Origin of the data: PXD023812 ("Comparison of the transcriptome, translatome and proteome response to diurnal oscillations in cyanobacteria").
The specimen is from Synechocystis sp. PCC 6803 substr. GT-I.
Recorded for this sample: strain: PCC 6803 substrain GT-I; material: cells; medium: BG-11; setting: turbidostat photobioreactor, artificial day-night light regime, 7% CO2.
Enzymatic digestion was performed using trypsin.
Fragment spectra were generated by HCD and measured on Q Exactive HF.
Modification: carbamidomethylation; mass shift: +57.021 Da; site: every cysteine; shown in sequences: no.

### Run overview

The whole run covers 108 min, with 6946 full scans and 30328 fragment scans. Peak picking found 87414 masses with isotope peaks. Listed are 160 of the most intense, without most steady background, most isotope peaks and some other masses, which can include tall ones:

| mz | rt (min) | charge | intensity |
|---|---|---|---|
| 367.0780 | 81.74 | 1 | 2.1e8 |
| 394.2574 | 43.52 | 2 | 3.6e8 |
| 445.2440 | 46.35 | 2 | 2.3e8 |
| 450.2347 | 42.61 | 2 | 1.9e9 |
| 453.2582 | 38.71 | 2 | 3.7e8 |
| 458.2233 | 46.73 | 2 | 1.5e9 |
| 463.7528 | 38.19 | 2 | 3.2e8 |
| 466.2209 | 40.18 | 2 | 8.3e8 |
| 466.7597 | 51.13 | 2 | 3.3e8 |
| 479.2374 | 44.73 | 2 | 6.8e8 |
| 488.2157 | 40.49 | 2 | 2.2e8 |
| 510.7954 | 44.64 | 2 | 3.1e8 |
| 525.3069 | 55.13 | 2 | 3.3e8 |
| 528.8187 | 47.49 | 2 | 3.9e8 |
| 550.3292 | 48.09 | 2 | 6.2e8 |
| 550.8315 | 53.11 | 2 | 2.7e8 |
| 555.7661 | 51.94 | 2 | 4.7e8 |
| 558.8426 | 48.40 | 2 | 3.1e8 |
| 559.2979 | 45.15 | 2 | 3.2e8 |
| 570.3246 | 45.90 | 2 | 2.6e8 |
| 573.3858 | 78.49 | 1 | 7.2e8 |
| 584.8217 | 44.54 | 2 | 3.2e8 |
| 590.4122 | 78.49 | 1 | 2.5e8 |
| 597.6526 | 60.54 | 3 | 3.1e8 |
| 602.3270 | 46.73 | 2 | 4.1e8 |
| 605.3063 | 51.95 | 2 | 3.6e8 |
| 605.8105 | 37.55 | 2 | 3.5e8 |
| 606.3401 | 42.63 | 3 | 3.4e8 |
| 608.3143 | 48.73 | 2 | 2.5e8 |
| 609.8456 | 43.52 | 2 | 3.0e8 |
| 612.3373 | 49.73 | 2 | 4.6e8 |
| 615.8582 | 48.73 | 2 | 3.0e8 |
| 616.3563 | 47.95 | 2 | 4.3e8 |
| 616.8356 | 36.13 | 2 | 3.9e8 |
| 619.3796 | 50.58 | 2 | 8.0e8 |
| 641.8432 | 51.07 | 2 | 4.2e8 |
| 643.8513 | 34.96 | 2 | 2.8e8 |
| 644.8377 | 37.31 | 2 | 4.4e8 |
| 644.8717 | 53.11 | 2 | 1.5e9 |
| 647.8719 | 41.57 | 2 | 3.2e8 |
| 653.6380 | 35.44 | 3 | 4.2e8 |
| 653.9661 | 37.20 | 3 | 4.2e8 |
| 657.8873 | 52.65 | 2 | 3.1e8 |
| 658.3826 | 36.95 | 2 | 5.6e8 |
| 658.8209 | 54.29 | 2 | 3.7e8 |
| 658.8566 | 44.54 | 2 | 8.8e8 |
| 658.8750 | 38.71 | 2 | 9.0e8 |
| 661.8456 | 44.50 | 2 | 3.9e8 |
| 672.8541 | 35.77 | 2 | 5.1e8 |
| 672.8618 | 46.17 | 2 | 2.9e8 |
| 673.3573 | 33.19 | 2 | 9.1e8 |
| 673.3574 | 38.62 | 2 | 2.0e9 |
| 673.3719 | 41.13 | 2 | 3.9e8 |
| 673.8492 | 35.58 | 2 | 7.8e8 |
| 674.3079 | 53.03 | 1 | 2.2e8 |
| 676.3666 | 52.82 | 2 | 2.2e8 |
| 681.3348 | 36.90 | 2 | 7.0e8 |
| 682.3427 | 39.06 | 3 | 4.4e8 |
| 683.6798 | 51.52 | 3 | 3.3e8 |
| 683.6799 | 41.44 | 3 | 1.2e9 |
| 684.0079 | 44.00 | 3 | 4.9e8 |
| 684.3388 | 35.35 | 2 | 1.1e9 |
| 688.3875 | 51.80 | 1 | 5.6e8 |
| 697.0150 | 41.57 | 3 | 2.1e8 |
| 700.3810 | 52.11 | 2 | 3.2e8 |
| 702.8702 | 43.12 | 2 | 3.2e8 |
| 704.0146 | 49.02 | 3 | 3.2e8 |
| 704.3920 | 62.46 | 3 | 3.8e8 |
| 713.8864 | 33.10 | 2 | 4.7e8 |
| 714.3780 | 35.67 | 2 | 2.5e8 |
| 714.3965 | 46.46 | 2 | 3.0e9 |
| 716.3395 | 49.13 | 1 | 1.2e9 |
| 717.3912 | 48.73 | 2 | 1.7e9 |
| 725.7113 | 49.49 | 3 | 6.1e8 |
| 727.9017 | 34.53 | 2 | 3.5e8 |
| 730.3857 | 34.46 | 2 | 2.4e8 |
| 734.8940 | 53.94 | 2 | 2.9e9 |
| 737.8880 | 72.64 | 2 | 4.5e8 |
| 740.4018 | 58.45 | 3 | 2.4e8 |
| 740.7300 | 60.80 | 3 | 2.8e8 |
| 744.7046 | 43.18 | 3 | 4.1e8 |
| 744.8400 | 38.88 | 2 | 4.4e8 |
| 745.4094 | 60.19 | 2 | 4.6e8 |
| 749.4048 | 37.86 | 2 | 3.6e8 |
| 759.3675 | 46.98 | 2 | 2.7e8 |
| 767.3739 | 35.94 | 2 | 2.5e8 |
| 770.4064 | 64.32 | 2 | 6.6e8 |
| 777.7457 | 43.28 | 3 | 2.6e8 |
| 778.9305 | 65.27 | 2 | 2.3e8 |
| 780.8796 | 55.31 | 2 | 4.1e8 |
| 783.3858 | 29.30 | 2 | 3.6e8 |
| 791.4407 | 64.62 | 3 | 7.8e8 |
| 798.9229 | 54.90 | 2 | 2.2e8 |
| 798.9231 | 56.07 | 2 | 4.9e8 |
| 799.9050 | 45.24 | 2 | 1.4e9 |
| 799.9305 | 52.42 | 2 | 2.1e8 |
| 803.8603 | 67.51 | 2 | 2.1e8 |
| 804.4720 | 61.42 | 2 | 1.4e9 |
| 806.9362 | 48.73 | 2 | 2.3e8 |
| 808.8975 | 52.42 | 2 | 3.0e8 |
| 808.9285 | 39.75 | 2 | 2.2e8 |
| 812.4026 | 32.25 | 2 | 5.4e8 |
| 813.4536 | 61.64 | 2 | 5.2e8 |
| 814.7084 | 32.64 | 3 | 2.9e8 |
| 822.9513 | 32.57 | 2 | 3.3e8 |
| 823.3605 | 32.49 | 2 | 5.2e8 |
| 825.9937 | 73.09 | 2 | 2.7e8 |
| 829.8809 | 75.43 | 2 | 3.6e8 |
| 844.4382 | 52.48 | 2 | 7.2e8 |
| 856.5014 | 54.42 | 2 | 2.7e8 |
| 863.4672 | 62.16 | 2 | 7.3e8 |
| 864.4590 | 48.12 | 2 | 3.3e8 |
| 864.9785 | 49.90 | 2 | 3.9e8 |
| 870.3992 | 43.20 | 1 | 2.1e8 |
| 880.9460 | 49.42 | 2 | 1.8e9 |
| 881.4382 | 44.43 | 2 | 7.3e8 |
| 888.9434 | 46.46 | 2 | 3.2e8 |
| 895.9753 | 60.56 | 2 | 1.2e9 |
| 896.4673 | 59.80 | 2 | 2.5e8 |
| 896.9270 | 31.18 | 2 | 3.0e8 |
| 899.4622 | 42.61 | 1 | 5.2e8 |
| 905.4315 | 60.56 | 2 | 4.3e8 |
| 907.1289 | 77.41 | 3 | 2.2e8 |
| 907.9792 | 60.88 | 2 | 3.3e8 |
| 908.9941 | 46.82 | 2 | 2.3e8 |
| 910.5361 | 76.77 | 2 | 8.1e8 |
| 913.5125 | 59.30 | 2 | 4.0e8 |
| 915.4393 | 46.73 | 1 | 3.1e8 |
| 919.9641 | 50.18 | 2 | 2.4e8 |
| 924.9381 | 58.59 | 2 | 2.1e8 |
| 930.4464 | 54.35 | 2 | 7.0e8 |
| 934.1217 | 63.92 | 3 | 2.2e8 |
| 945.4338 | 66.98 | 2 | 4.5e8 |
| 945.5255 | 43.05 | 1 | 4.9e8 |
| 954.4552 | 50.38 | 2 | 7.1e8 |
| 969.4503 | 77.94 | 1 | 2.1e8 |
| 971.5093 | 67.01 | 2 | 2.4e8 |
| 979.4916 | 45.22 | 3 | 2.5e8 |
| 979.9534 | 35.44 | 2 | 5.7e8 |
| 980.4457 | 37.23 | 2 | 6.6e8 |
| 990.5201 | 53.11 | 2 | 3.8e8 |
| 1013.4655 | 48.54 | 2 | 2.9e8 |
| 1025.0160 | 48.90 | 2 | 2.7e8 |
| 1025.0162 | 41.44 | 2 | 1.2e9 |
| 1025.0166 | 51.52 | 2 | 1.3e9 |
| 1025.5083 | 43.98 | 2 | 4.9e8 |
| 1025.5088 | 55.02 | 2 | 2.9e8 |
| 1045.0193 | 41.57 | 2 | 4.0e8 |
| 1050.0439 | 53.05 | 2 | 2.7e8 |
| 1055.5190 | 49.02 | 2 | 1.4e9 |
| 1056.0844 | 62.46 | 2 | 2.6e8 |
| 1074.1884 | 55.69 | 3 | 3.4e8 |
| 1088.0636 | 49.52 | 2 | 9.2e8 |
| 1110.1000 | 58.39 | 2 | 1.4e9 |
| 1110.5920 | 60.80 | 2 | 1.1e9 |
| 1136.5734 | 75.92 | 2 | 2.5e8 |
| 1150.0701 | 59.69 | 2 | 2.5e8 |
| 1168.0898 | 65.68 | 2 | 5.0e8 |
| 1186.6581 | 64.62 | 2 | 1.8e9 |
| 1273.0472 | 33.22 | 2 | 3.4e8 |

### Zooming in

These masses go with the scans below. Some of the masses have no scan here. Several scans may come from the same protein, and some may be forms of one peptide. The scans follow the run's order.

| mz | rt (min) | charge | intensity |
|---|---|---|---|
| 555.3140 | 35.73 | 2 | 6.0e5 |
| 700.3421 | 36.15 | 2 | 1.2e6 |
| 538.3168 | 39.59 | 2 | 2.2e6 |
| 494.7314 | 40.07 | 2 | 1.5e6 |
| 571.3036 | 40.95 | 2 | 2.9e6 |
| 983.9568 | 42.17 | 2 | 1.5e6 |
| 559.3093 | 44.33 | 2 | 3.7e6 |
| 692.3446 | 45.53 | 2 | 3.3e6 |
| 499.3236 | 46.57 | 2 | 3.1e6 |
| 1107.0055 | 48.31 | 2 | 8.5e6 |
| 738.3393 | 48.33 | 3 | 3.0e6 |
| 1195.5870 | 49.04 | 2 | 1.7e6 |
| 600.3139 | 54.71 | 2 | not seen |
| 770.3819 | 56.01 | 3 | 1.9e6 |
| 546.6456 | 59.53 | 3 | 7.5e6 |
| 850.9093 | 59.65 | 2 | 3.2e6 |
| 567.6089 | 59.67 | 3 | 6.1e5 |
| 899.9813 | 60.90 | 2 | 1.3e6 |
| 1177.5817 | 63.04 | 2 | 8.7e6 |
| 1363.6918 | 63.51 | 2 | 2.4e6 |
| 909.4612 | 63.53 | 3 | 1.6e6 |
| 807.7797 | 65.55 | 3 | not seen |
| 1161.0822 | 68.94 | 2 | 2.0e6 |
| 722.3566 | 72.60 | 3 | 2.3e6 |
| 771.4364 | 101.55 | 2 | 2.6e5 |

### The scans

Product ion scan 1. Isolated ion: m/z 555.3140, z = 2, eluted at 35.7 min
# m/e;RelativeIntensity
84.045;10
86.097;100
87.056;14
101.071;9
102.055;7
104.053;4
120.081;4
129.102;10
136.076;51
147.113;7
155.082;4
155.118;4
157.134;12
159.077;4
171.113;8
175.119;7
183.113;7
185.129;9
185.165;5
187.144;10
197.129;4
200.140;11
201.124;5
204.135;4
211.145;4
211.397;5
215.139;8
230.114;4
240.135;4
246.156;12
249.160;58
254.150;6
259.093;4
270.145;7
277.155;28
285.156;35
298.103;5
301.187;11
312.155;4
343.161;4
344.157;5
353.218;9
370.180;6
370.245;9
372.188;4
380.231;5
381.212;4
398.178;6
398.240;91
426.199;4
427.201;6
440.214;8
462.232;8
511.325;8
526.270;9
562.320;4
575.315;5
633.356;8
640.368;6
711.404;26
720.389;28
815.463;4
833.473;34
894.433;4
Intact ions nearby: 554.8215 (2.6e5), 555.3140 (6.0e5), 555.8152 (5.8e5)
Best hit: YLLSASQSLK
P(correct): 0.99
Other candidates: nothing close
Peaks accounted for: immonium L/I 86.097; a2 249.160; immonium Y 136.076; y8 833.473; y7 720.389; b2 277.155; immonium Q-NH3 84.045; y1-H2O 129.102; immonium Q 101.071; y6 633.356; y1 147.113; y5 562.320; y8-H2O 815.463

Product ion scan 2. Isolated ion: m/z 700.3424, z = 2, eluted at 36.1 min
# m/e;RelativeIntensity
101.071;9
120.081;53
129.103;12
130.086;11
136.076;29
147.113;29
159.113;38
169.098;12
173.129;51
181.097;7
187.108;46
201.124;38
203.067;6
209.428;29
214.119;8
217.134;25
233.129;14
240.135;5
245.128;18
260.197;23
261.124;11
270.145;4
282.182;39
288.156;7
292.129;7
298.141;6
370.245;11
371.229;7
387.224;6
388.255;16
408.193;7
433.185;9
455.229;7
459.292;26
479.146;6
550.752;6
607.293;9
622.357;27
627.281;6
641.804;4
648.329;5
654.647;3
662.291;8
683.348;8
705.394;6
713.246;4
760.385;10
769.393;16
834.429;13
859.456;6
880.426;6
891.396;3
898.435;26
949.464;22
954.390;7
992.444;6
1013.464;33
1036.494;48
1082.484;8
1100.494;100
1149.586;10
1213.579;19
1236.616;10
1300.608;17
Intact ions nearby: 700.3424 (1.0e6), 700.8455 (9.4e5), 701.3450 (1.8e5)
Best hit: VSLSDEM[Oxidation]YAQLK
P(correct): 0.99
Other candidates: nothing close
Peaks accounted for: y9 1100.494; SL-CO internal 173.129; y9-CH4SO 1036.494; b2 187.108; b3-H2O 282.182; SL internal 201.124; a2 159.113; y8 1013.464; immonium Y 136.076; y1 147.113; y5 622.357; y4 459.292; y7 898.435; y2 260.197; y8-CH4SO 949.464; y10 1213.579; y11 1300.608; y6 769.393; y3 388.255; y1-H2O 129.103; b2-H2O 169.098; y3-H2O 370.245; y1-NH3 130.086; y11-CH4SO 1236.616; y10-CH4SO 1149.586; immonium Q 101.071; y10++ 607.293; y9-H2O 1082.484; y3-NH3 371.229; SLS internal 288.156; SD internal 203.067; b4 387.224; y7-H2O 880.426; y6-CH4SO 705.394; y9++ 550.752; SDEM[Oxidation] internal 479.146; SLS-H2O internal 270.145; y11-H2O++ 641.804

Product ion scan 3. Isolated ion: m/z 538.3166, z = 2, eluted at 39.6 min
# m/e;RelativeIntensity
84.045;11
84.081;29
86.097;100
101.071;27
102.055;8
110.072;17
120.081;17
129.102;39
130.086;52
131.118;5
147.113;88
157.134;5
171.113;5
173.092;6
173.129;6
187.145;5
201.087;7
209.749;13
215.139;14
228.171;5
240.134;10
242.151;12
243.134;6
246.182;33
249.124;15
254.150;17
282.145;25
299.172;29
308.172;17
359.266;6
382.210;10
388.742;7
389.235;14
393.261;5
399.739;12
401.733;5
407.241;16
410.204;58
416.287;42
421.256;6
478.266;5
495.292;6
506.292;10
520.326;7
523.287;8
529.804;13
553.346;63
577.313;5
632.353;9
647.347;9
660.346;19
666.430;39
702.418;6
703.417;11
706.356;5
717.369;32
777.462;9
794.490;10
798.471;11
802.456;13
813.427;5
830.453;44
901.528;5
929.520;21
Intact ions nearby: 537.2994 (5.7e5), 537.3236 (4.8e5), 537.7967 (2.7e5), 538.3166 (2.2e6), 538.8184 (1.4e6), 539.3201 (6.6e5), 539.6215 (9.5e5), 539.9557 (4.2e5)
Best hit: [Gln->pyro-Glu]-QGLQIHGIVK
P(correct): 0.99
Other candidates: nothing close
Peaks accounted for: immonium L/I 86.097; y1 147.113; y5 553.346; b4 410.204; y1-NH3 130.086; b8 830.453; y4 416.287; y6 666.430; y1-H2O 129.102; y2 246.182; b7 717.369; immonium K-NH3 84.081; GLQ internal 299.172; immonium Q 101.071; b3 282.145; b9 929.520; b6 660.346; IHG internal 308.172; a3 254.150; immonium H 110.072; HGIV internal 407.241; y7-NH3++ 389.235; prec-NH3++ 529.804; a8 802.456; LQ internal 242.151; a1 84.045; y7 794.490; a4 382.210; y7-NH3 777.462; a6 632.353; b5 523.287; a5 495.292; IHGI internal 421.256; y3 359.266; y2-H2O 228.171; a9 901.528; b8-NH3 813.427; GL internal 171.113

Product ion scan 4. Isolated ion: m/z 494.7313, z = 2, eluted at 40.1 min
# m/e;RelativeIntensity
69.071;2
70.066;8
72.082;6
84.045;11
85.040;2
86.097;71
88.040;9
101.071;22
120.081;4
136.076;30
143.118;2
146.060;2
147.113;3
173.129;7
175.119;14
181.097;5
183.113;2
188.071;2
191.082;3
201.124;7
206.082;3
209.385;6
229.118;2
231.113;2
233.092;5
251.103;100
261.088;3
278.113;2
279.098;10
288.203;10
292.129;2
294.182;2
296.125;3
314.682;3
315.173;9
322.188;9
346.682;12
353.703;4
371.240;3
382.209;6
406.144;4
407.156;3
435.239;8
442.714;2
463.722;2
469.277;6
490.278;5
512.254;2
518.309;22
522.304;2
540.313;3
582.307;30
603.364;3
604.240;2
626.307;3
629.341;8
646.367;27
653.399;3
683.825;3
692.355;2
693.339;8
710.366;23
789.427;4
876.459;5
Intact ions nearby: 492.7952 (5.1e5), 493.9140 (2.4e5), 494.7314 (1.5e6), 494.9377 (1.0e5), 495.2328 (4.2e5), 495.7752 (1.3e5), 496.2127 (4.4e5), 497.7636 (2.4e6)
Best hit: DYQFM[Oxidation]LR
P(correct): 0.99
Other candidates: nothing close
Peaks accounted for: a2 251.103; immonium L/I 86.097; immonium Y 136.076; y4 582.307; y5-CH4SO 646.367; y5 710.366; immonium Q 101.071; y4-CH4SO 518.309; y1 175.119; immonium Q-NH3 84.045; b2 279.098; y2 288.203; a1 88.040; y3 435.239; y5-NH3 693.339; immonium F 120.081; y3-CH4SO 371.240; b2-H2O 261.088; b3 407.156; YQ internal 292.129
Probable co-eluting peptide: ISGELPFAR, 2+, precursor 495.27. Ions: b2 201.124; y4 490.278; y5 603.364; y7 789.427; y8 876.459

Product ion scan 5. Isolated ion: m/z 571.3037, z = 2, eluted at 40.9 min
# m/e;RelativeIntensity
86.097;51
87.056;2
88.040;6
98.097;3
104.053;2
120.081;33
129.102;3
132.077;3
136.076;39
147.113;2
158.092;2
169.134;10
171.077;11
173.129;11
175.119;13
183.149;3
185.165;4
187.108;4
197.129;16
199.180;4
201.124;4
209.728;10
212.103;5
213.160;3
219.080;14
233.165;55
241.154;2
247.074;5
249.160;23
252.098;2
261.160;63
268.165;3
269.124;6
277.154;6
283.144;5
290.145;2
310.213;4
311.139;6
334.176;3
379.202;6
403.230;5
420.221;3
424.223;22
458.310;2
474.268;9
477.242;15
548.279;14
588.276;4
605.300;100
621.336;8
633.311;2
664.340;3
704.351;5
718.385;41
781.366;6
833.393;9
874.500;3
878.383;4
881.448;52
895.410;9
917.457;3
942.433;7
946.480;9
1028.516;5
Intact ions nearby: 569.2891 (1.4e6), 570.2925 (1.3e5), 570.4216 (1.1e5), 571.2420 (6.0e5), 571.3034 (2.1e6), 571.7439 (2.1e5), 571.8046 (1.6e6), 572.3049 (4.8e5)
Best hit: LFYIGAGTSGR
P(correct): 0.99
Other candidates: nothing close
Peaks accounted for: y7 605.300; b2 261.160; a2 233.165; y9 881.448; immonium L/I 86.097; y8 718.385; immonium Y 136.076; immonium F 120.081; YI-CO internal 249.160; b3 424.223; y5 477.242; y6 548.279; y1 175.119; YI internal 277.154; FY internal 311.139; y10 1028.516; FY-CO internal 283.144; y7-NH3 588.276; YIG internal 334.176; y4 420.221; y1-NH3 158.092
Probable co-eluting peptide: DMNCFALDR, 2+, precursor 571.24. Ions: b2 247.074; y2 290.145; y3 403.230; y4 474.268; y5 621.336; y6 781.366; y7 895.410

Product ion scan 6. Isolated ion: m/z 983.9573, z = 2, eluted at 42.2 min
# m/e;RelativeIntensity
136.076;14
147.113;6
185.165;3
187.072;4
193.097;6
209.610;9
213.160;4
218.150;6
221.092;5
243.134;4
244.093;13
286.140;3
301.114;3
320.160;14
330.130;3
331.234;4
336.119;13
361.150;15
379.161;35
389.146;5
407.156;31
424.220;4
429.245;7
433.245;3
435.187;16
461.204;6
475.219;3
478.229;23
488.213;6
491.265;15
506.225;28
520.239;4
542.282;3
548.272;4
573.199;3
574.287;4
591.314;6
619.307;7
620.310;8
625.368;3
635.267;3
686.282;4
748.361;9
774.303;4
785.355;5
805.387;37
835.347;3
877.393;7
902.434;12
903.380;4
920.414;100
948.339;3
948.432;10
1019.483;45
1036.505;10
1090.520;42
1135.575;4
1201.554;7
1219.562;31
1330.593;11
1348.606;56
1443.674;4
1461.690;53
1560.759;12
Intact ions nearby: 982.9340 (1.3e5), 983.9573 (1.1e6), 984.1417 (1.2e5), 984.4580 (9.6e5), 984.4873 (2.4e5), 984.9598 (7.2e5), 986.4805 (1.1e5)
Best hit: ADGYVIEEAVN[Deamidated]GQECLAK
P(correct): 0.99
Other candidates: nothing close
Peaks accounted for: y8 920.414; y12 1348.606; y13 1461.690; y9 1019.483; y10 1090.520; y7 805.387; a4 379.161; b4 407.156; b5 506.225; a5 478.229; DGYV internal 435.187; y4 491.265; immonium Y 136.076; GYV internal 320.160; b3 244.093; DGY internal 336.119; y14 1560.759; b9 948.432; y5 620.310; b6 619.307; b8 877.393; b5-H2O 488.213; y2 218.150; y1 147.113; a6 591.314; GY-CO internal 193.097; GY internal 221.092; b4-H2O 389.146; y3 331.234; y13-H2O 1443.674; IE internal 243.134; VI internal 213.160; y8-NH3 903.380; b2 187.072; GYVI internal 433.245; N[Deamidated]GQ internal 301.114; VI-CO internal 185.165; EEA internal 330.130; AVN[Deamidated] internal 286.140

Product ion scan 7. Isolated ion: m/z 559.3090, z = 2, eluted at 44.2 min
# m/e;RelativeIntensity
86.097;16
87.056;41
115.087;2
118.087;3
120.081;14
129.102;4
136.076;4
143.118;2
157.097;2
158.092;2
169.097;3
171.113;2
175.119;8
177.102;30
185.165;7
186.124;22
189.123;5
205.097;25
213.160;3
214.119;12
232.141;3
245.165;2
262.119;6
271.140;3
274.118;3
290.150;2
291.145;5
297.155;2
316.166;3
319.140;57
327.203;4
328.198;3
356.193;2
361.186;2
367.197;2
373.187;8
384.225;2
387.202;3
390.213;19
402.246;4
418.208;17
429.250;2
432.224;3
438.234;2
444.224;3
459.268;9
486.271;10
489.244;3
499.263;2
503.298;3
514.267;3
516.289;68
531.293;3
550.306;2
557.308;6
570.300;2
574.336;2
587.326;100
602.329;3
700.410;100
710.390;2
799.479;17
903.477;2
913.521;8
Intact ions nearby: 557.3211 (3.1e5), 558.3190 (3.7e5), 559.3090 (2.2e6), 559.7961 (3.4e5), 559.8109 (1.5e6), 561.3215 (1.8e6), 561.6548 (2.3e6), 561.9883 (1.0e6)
Best hit: GFNVLAGGGLGR
P(correct): 0.99
Other candidates: nothing close
Peaks accounted for: y7 587.326; y8 700.410; y6 516.289; b3 319.140; immonium N 87.056; a2 177.102; b2 205.097; NV-CO internal 186.124; a4 390.213; b4 418.208; y9 799.479; immonium L/I 86.097; immonium F 120.081; NV internal 214.119; y5 459.268; y10 913.521; y1 175.119; VL-CO internal 185.165; FN internal 262.119; a3 291.145; NVL internal 327.203; y4 402.246; y2 232.141; b5 531.293; VL internal 213.160; y3-NH3 328.198; a5 503.298; b6 602.329; b5-NH3 514.267; FNV internal 361.186; GL internal 171.113; y6-NH3 499.263; prec-H2O++ 550.306; y7-NH3 570.300; y1-NH3 158.092; GL-CO internal 143.118; a6 574.336

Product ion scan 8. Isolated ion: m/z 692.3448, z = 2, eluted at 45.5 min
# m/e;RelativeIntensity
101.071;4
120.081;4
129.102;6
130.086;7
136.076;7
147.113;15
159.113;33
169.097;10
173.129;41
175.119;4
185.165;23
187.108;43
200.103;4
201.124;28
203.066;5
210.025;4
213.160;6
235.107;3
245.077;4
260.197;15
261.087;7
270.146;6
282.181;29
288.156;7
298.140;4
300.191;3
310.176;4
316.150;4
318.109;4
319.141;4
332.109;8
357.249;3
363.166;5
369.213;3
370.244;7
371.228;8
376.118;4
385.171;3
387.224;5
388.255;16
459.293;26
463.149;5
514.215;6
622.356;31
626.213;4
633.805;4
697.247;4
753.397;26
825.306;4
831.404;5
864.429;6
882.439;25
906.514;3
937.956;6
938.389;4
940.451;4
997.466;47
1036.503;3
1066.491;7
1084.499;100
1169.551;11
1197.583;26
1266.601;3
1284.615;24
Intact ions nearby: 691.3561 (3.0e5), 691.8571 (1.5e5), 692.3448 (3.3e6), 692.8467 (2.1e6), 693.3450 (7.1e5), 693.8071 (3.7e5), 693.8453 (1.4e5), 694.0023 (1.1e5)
Against scan 2, the neutral mass is about 16.00 Da lighter. Shared peaks include that scan's b2, b4, y1, y2, y3, y4 and y5. Shifted by that mass: scan 2's y6 to 753.397, y7 to 882.439, y8 to 997.466, y9 to 1084.499, y10 to 1197.583.
Best hit: VSLSDEMYAQLK
P(correct): 0.99
Other candidates: nothing close
Peaks accounted for: y9 1084.499; y8 997.466; b2 187.108; SL-CO internal 173.129; a2 159.113; y5 622.356; b3-H2O 282.181; SL internal 201.124; y6 753.397; y4 459.293; y10 1197.583; y7 882.439; y11 1284.615; y3 388.255; y1 147.113; y2 260.197; b2-H2O 169.097; y3-NH3 371.228; SDE internal 332.109; y3-H2O 370.244; y1-NH3 130.086; immonium Y 136.076; y9-H2O 1066.491; SLS internal 288.156; y1-H2O 129.102; SLS-H2O internal 270.146; y7-H2O 864.429; SDEM internal 463.149; YAQ internal 363.166; b4 387.224; SD internal 203.066; LSD-H2O internal 298.140; DE internal 245.077; LSD internal 316.150; AQ internal 200.103; DEM internal 376.118; y11-H2O++ 633.805; immonium Q 101.071; y11-H2O 1266.601; b3 300.191; YA internal 235.107; b4-H2O 369.213

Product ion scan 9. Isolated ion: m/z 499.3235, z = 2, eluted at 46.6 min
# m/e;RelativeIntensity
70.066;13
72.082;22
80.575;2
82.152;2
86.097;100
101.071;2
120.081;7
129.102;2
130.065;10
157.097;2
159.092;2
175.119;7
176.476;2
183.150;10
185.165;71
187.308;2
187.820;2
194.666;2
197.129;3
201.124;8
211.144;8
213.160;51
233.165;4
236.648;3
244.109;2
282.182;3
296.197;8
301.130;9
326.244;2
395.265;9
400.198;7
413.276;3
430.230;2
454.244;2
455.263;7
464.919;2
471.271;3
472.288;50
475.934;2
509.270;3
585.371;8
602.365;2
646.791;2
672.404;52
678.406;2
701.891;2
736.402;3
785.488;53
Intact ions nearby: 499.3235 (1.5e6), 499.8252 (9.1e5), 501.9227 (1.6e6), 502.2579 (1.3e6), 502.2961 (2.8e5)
Best hit: LVISIPVTR
P(correct): 0.99
Other candidates: nothing close
Peaks accounted for: immonium L/I 86.097; a2 185.165; y7 785.488; y6 672.404; b2 213.160; y4 472.288; immonium V 72.082; immonium P 70.066; IP-CO internal 183.150; b4-H2O 395.265; IS internal 201.124; IP internal 211.144; y5 585.371; y4-NH3 455.263; y1 175.119; PV internal 197.129; b4 413.276; y4++ 236.648; b3 326.244

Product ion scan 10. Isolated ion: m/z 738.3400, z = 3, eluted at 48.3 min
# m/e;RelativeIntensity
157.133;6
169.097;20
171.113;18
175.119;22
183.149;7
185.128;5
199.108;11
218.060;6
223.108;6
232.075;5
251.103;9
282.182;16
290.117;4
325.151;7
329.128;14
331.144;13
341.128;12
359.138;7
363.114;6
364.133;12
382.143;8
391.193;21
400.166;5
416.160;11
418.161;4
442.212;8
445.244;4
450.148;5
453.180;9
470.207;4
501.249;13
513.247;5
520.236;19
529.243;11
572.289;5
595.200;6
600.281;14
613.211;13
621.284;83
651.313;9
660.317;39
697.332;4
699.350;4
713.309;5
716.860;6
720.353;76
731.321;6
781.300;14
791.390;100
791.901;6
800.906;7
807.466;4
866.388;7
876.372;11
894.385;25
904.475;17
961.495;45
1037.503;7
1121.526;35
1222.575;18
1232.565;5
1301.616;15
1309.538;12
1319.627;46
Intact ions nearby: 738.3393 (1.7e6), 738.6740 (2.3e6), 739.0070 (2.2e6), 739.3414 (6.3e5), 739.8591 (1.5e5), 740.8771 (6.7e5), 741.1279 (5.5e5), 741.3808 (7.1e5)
Best hit: YSMACPALPTCGLAVTESER
P(correct): 0.99
Other candidates: nothing close
Peaks accounted for: y7 791.390; y5 621.284; y6 720.353; y12 1319.627; y9 961.495; y12++ 660.317; y10 1121.526; b8 894.385; y1 175.119; y3 391.193; PA internal 169.097; y4 520.236; y11 1222.575; GL internal 171.113; y8 904.475; PAL internal 282.182; y12-H2O 1301.616; ACP internal 329.128; PTCGLA internal 600.281; b7 781.300; CGL internal 331.144; b5 613.211; b12 1309.538; PTC-H2O internal 341.128; b3-H2O 364.133; b8-H2O 876.372; PTCG internal 416.160; PT internal 199.108; PTCGL internal 529.243; b4 453.180; b2 251.103; y12-H2O++ 651.313; CPAL internal 442.212; b3 382.143; PTC internal 359.138; a8 866.388; y15++ 800.906; AL-CO internal 157.133; y13++ 716.860; a2 223.108; b5-H2O 595.200; MAC internal 363.114; CG internal 218.060; y15-H2O++ 791.901; AL internal 185.128; SMAC internal 450.148; AC internal 232.075; ACPA internal 400.166; SMA internal 290.117

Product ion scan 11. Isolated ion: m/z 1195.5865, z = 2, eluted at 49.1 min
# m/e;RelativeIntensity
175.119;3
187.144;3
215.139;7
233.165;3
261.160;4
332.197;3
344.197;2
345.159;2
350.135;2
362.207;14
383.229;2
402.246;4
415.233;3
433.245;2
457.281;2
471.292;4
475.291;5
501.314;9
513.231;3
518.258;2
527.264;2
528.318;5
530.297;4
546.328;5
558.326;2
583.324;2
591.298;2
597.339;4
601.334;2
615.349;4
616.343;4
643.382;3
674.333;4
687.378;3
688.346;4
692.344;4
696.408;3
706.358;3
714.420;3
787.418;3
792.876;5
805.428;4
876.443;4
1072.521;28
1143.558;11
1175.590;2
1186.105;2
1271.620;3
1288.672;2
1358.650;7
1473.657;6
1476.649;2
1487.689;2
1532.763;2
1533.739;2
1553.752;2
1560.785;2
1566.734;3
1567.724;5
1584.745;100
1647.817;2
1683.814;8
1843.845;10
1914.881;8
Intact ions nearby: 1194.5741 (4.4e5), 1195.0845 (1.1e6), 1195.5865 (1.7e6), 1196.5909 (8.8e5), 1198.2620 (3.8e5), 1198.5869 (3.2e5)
Best hit: TIFIACVPESQAPCQADVNIR via the M+1 peak
P(correct): 0.99
Other candidates: nothing close
Peaks accounted for: y14 1584.745; y9 1072.521; b3 362.207; y10 1143.558; y16 1843.845; y4 501.314; y15 1683.814; y17 1914.881; y12 1358.650; b2 215.139; b4 475.291; b5-H2O 528.318; y14-NH3 1567.724; y14++ 792.876; b5 546.328; y3 402.246; y5 616.343; IF internal 261.160; b7 805.428; b6-H2O 688.346; y1 175.119; y11 1271.620; b7-H2O 787.418; b6 706.358; PESQA internal 513.231; a2 187.144; y14-H2O 1566.734; FIA internal 332.197; y6 687.378; IF-CO internal 233.165; b4-H2O 457.281; y13 1487.689; IAC internal 345.159; b3-H2O 344.197

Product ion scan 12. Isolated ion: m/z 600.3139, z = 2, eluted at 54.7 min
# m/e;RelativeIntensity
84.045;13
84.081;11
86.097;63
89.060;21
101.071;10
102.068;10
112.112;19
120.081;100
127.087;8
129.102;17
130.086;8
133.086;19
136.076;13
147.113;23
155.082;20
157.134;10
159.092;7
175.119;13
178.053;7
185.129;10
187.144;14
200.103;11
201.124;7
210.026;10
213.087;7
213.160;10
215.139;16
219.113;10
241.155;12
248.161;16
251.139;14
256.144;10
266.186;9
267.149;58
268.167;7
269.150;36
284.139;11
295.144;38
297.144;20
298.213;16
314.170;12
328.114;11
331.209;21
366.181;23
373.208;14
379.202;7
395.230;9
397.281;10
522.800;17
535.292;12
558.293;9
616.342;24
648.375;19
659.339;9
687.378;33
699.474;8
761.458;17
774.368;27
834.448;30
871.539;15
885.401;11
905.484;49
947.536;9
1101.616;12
Best hit: FFAFAGIDGVR
P(correct): 0.99
Other candidates: nothing close
Peaks accounted for: immonium F 120.081; immonium L/I 86.097; a2 267.149; y9 905.484; b2 295.144; y7 687.378; y8 834.448; y6 616.342; b3 366.181; y3 331.209; y1 175.119

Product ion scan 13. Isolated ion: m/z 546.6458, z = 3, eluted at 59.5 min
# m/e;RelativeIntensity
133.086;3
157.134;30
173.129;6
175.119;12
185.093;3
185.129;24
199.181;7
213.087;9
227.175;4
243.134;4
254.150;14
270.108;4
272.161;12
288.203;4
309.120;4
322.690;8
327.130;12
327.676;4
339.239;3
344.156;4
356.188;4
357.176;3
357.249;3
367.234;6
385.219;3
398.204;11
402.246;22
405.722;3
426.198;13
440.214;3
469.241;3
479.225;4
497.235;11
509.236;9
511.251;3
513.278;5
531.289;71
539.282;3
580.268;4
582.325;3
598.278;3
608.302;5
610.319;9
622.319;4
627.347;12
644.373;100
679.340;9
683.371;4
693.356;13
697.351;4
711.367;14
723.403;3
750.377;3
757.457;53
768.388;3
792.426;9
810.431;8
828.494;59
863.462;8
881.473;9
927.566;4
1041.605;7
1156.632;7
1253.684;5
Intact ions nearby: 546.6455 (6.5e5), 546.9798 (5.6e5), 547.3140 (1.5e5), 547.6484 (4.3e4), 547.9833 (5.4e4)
Best hit: no reliable match

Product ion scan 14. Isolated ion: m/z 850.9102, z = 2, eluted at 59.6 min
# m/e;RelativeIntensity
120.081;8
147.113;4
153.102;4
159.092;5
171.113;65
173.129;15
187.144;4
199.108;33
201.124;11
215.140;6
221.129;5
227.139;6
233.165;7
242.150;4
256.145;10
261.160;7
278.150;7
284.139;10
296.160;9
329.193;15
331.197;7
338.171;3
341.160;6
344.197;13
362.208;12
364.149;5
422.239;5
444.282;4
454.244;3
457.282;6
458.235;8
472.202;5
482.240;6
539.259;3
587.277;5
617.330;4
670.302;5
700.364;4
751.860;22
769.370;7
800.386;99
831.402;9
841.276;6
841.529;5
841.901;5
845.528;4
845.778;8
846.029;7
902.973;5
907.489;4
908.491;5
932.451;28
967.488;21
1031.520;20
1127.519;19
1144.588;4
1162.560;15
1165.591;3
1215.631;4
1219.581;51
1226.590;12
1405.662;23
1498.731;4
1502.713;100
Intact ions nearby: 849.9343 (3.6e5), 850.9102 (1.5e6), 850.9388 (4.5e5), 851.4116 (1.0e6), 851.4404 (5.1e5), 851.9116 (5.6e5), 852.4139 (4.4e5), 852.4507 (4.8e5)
Best hit: TPPWGMVTMLEEGPR
P(correct): 0.99
Other candidates: nothing close
Peaks accounted for: y13 1502.713; y14++ 800.386; a2 171.113; y11 1219.581; b2 199.108; y8 932.451; y12 1405.662; y13++ 751.860; y9 1031.520; y3 329.193; y10 1162.560; VT-CO internal 173.129; VT internal 201.124; PW internal 284.139; PW-CO internal 256.145; b3 296.160; y7 831.402; y4 458.235; b3-H2O 278.150; b7 769.370; PWG internal 341.160; b4 482.240; immonium W 159.092; b6 670.302; PWGM internal 472.202; prec-H2O++ 841.901; y5 587.277; y6 700.364; a4 454.244; b5 539.259
Probable co-eluting peptide: LFTIVCPDVAYFGAK, 2+, precursor 850.94. Ions: y1 147.113; b2 261.160; b3 362.208; y4 422.239; y9 967.488; y10 1127.519; y11 1226.590

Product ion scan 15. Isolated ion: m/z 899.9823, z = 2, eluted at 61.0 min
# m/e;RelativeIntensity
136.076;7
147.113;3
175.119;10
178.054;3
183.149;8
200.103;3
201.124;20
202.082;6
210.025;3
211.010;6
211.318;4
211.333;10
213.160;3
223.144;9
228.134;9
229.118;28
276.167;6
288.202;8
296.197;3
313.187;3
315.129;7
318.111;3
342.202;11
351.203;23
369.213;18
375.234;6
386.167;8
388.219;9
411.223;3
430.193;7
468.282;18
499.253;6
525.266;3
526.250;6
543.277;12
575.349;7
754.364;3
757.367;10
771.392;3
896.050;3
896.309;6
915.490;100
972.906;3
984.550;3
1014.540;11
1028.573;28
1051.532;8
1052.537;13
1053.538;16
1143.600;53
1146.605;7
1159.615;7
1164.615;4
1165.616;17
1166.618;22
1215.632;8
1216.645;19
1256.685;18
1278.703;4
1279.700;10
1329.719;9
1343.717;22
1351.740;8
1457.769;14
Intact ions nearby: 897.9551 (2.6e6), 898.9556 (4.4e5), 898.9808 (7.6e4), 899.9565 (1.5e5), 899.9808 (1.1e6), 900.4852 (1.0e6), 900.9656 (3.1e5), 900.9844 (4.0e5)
Best hit: DLLNSLDLPNESIVTR
P(correct): 0.99
Other candidates: nothing close
Peaks accounted for: y8 915.490; y10 1143.600; b2 229.118; y9 1028.573; y12 1343.717; a2 201.124; y11 1256.685; y13 1457.769; b5 543.277; b3 342.202; y1 175.119; LN internal 228.134; y5 575.349; NSLD internal 430.193; y3 375.234; b5-NH3 526.250; NS internal 202.082; y2 276.167; b5-H2O 525.266; IV internal 213.160; b7 771.392; b7-NH3 754.364

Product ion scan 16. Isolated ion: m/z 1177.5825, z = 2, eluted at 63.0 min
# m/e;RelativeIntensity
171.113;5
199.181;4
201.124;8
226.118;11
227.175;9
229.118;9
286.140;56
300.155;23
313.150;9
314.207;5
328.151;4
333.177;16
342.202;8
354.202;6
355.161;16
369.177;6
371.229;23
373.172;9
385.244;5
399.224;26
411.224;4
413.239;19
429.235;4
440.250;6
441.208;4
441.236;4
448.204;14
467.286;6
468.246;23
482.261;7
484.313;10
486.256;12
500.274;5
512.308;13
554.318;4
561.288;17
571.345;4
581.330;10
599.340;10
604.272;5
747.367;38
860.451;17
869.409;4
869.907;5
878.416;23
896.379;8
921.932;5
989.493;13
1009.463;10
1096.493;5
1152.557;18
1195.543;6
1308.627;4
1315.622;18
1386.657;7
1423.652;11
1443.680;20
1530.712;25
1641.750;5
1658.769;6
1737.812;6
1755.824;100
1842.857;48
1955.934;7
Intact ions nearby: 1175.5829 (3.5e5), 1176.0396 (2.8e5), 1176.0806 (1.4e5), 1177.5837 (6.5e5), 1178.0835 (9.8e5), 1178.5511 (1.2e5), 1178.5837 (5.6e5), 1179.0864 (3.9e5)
Best hit: VADLLSPQSGAYYEIWLDGEK
P(correct): 0.99
Other candidates: nothing close
Peaks accounted for: y15 1755.824; b3 286.140; y16 1842.857; y6 747.367; b4 399.224; y13 1530.712; a4 371.229; ADL internal 300.155; y15++ 878.416; y12 1443.680; ADLL internal 413.239; y10 1315.622; y9 1152.557; y7 860.451; y5 561.288; y3 333.177; y4 448.204; b5 512.308; y8 989.493; PQ internal 226.118; b6 599.340; b6-H2O 581.330; a5 484.313; LL internal 227.175; SPQ internal 313.150; DL internal 229.118; LS internal 201.124; DLL internal 342.202; y17 1955.934; y11 1386.657; y15-H2O 1737.812; y14 1658.769; y14-NH3 1641.750; b2 171.113; PQSGAY internal 604.272; y16++ 921.932; LLS internal 314.207; y15-NH3++ 869.907; LL-CO internal 199.181; PQSGA internal 441.208; y15-H2O++ 869.409; DLLS internal 429.235; a6 571.345

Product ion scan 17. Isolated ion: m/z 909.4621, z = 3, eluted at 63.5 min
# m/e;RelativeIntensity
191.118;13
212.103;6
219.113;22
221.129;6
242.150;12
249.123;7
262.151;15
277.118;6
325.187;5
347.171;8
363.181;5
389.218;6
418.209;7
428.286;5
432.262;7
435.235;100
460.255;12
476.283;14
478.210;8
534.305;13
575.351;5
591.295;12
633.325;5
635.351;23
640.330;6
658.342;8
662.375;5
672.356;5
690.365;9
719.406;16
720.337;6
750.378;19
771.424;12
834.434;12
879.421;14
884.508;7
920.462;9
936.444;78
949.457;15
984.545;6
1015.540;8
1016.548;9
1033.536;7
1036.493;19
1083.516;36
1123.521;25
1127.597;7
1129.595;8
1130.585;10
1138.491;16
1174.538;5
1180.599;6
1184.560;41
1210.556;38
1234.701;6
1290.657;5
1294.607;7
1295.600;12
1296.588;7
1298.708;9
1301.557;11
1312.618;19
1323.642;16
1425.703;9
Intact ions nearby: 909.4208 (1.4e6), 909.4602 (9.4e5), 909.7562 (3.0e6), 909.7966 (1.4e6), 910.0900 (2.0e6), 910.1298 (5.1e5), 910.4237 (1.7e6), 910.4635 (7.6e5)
Best hit: AAVTDSLILQDYLLSSSDDGSVTISR
P(correct): 0.99
Other candidates: nothing close
Peaks accounted for: y12 1210.556; y11 1123.521; y10 1036.493; y7 719.406; y13 1323.642; y9 949.457; y2 262.151; y4 476.283; b8 771.424; b3 242.150; y8 834.434; b7 658.342; b9 884.508; b11 1127.597; b7-H2O 640.330; b12 1290.657; b4-H2O 325.187; y5 575.351

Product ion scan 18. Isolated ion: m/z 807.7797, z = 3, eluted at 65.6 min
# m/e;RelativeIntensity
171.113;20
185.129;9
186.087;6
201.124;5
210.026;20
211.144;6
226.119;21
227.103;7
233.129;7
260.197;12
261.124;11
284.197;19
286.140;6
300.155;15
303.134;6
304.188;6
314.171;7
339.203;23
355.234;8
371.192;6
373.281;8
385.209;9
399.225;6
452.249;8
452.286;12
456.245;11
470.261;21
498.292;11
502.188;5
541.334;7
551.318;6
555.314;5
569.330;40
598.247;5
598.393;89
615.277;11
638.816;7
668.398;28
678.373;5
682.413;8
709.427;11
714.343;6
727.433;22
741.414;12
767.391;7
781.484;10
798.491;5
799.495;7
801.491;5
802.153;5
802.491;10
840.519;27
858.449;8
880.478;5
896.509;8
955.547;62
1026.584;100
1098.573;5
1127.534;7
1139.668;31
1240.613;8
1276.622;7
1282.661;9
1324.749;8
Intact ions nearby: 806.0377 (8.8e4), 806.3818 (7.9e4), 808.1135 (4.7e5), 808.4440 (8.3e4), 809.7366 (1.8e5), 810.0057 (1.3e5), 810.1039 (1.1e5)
Best hit: VALADVVLDNSGQIADLEPQIIK
P(correct): 0.99
Other candidates: nothing close
Peaks accounted for: y9 1026.584; y5 598.393; y8 955.547; b6 569.330; y10 1139.668; b7 668.398; y7 840.519; PQI internal 339.203; y6 727.433; b5 470.261; PQ internal 226.119; b2 171.113; b3 284.197; LAD internal 300.155; y2 260.197; PQII internal 452.286; y6-H2O 709.427; b8 781.484; b13 1282.661; AL internal 185.129; ADVV internal 385.209; b5-H2O 452.249; b9 896.509; y12 1324.749; b4 355.234; y3 373.281; a6 541.334; EP internal 227.103; DVV internal 314.171; b6-H2O 551.318; GQ internal 186.087; LADV internal 399.225; ADV internal 286.140; ALAD internal 371.192

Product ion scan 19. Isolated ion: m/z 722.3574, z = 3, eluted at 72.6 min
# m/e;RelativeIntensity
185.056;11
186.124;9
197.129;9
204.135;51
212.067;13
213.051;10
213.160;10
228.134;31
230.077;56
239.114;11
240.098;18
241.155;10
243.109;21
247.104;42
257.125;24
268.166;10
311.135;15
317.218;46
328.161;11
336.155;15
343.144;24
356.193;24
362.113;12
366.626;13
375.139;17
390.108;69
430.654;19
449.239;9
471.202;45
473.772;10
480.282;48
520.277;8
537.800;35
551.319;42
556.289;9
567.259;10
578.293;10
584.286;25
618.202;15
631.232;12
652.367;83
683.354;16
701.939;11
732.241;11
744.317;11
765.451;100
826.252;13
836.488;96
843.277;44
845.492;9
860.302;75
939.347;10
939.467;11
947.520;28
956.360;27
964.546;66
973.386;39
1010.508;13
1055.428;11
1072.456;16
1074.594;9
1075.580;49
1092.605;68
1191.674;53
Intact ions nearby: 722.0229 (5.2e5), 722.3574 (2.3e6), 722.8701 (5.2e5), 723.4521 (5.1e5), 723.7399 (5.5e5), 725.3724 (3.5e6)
Best hit: DNCPMNQIVQQALTAYLGK via the M+1 peak
P(correct): 0.99
Other candidates: nothing close
Peaks accounted for: y7 765.451; y8 836.488; y6 652.367; b7 860.302; b3 390.108; y10 1092.605; y9 964.546; b2 230.077; y11 1191.674; y2 204.135; y10-NH3 1075.580; y4 480.282; y3 317.218; PMNQ internal 471.202; b7-NH3 843.277; y5 551.319; b8 973.386; y10-H2O++ 537.800; VQ internal 228.134; y9-NH3 947.520; b8-NH3 956.360; PMNQI internal 584.286; NQI internal 356.193; PMN internal 343.144; QQ internal 257.125; NQ internal 243.109; b9 1072.456; PMNQIV internal 683.354; b5 618.202; TAY internal 336.155; b2-H2O 212.067; a3 362.113; b9-NH3 1055.428; QQA internal 328.161; b6 732.241; y9-H2O++ 473.772; IV internal 213.160; b2-NH3 213.051; y2-H2O 186.124; y10-H2O 1074.594; LTAY internal 449.239

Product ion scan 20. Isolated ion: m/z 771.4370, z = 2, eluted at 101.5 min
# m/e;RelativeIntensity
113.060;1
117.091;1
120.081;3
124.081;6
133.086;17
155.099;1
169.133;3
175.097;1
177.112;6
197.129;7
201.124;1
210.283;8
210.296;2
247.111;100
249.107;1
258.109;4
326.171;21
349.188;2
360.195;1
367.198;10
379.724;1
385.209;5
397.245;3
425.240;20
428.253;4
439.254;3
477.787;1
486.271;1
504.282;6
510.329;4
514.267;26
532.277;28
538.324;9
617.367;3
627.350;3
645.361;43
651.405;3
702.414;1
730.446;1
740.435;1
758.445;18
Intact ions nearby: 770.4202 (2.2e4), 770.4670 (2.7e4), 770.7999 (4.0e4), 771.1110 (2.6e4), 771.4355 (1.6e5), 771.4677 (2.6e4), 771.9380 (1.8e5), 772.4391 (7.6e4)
Best hit: no peptide assigned

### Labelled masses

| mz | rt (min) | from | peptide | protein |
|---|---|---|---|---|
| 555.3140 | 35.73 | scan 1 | YLLSASQSLK | histidine kinase (Q6ZES1) |
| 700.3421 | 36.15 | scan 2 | VSLSDEM[Oxidation]YAQLK | sir |
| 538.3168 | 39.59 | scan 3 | [Gln->pyro-Glu]-QGLQIHGIVK | sir |
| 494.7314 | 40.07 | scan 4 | DYQFM[Oxidation]LR | sir |
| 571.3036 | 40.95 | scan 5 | LFYIGAGTSGR | murQ |
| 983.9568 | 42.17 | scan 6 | ADGYVIEEAVN[Deamidated]GQECLAK | histidine kinase (Q6ZES1) |
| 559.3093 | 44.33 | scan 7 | GFNVLAGGGLGR | sir |
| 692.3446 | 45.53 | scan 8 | VSLSDEMYAQLK | sir |
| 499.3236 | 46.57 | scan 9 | LVISIPVTR | Slr1100 protein (P72744) |
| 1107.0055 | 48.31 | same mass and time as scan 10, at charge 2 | YSMACPALPTCGLAVTESER | sir |
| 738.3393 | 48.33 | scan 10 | YSMACPALPTCGLAVTESER | sir |
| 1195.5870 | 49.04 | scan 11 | TIFIACVPESQAPCQADVNIR via the M+1 peak | murQ |
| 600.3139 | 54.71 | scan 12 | FFAFAGIDGVR | fabZ |
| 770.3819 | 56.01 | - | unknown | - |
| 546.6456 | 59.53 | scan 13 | unknown | - |
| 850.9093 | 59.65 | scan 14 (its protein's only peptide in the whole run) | TPPWGMVTMLEEGPR | manA (rests on one peptide) |
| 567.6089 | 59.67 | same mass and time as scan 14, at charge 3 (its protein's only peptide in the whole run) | TPPWGMVTMLEEGPR | manA (rests on one peptide) |
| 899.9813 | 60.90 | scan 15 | DLLNSLDLPNESIVTR | sir |
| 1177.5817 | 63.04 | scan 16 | VADLLSPQSGAYYEIWLDGEK | sir |
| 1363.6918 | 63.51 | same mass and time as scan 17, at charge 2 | AAVTDSLILQDYLLSSSDDGSVTISR | Sll1315 protein (P73588) |
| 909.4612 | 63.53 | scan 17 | AAVTDSLILQDYLLSSSDDGSVTISR | Sll1315 protein (P73588) |
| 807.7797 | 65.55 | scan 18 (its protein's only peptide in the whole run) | VALADVVLDNSGQIADLEPQIIK | coaE (rests on one peptide) |
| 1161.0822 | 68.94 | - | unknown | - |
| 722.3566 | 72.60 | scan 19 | DNCPMNQIVQQALTAYLGK via the M+1 peak | sir |
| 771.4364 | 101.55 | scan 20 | unknown | - |

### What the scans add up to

- Scans 1 and 6: 2 peptides of histidine kinase (sll5059, Q6ZES1). These scans cover residues 35-52 and 129-138 of its 302 residues.
- Scans 2, 3, 4, 7, 8, 10, 15, 16 and 19: 8 peptides of Sulfite reductase [ferredoxin] (sir, P72854). These scans cover residues 69-75, 109-118, 169-189, 262-273, 447-466, 477-492, 600-611 and 617-635 of its 635 residues.
- Scans 5 and 11: 2 peptides of N-acetylmuramic acid 6-phosphate etherase (murQ, P73585). These scans cover residues 71-81 and 167-187 of its 305 residues.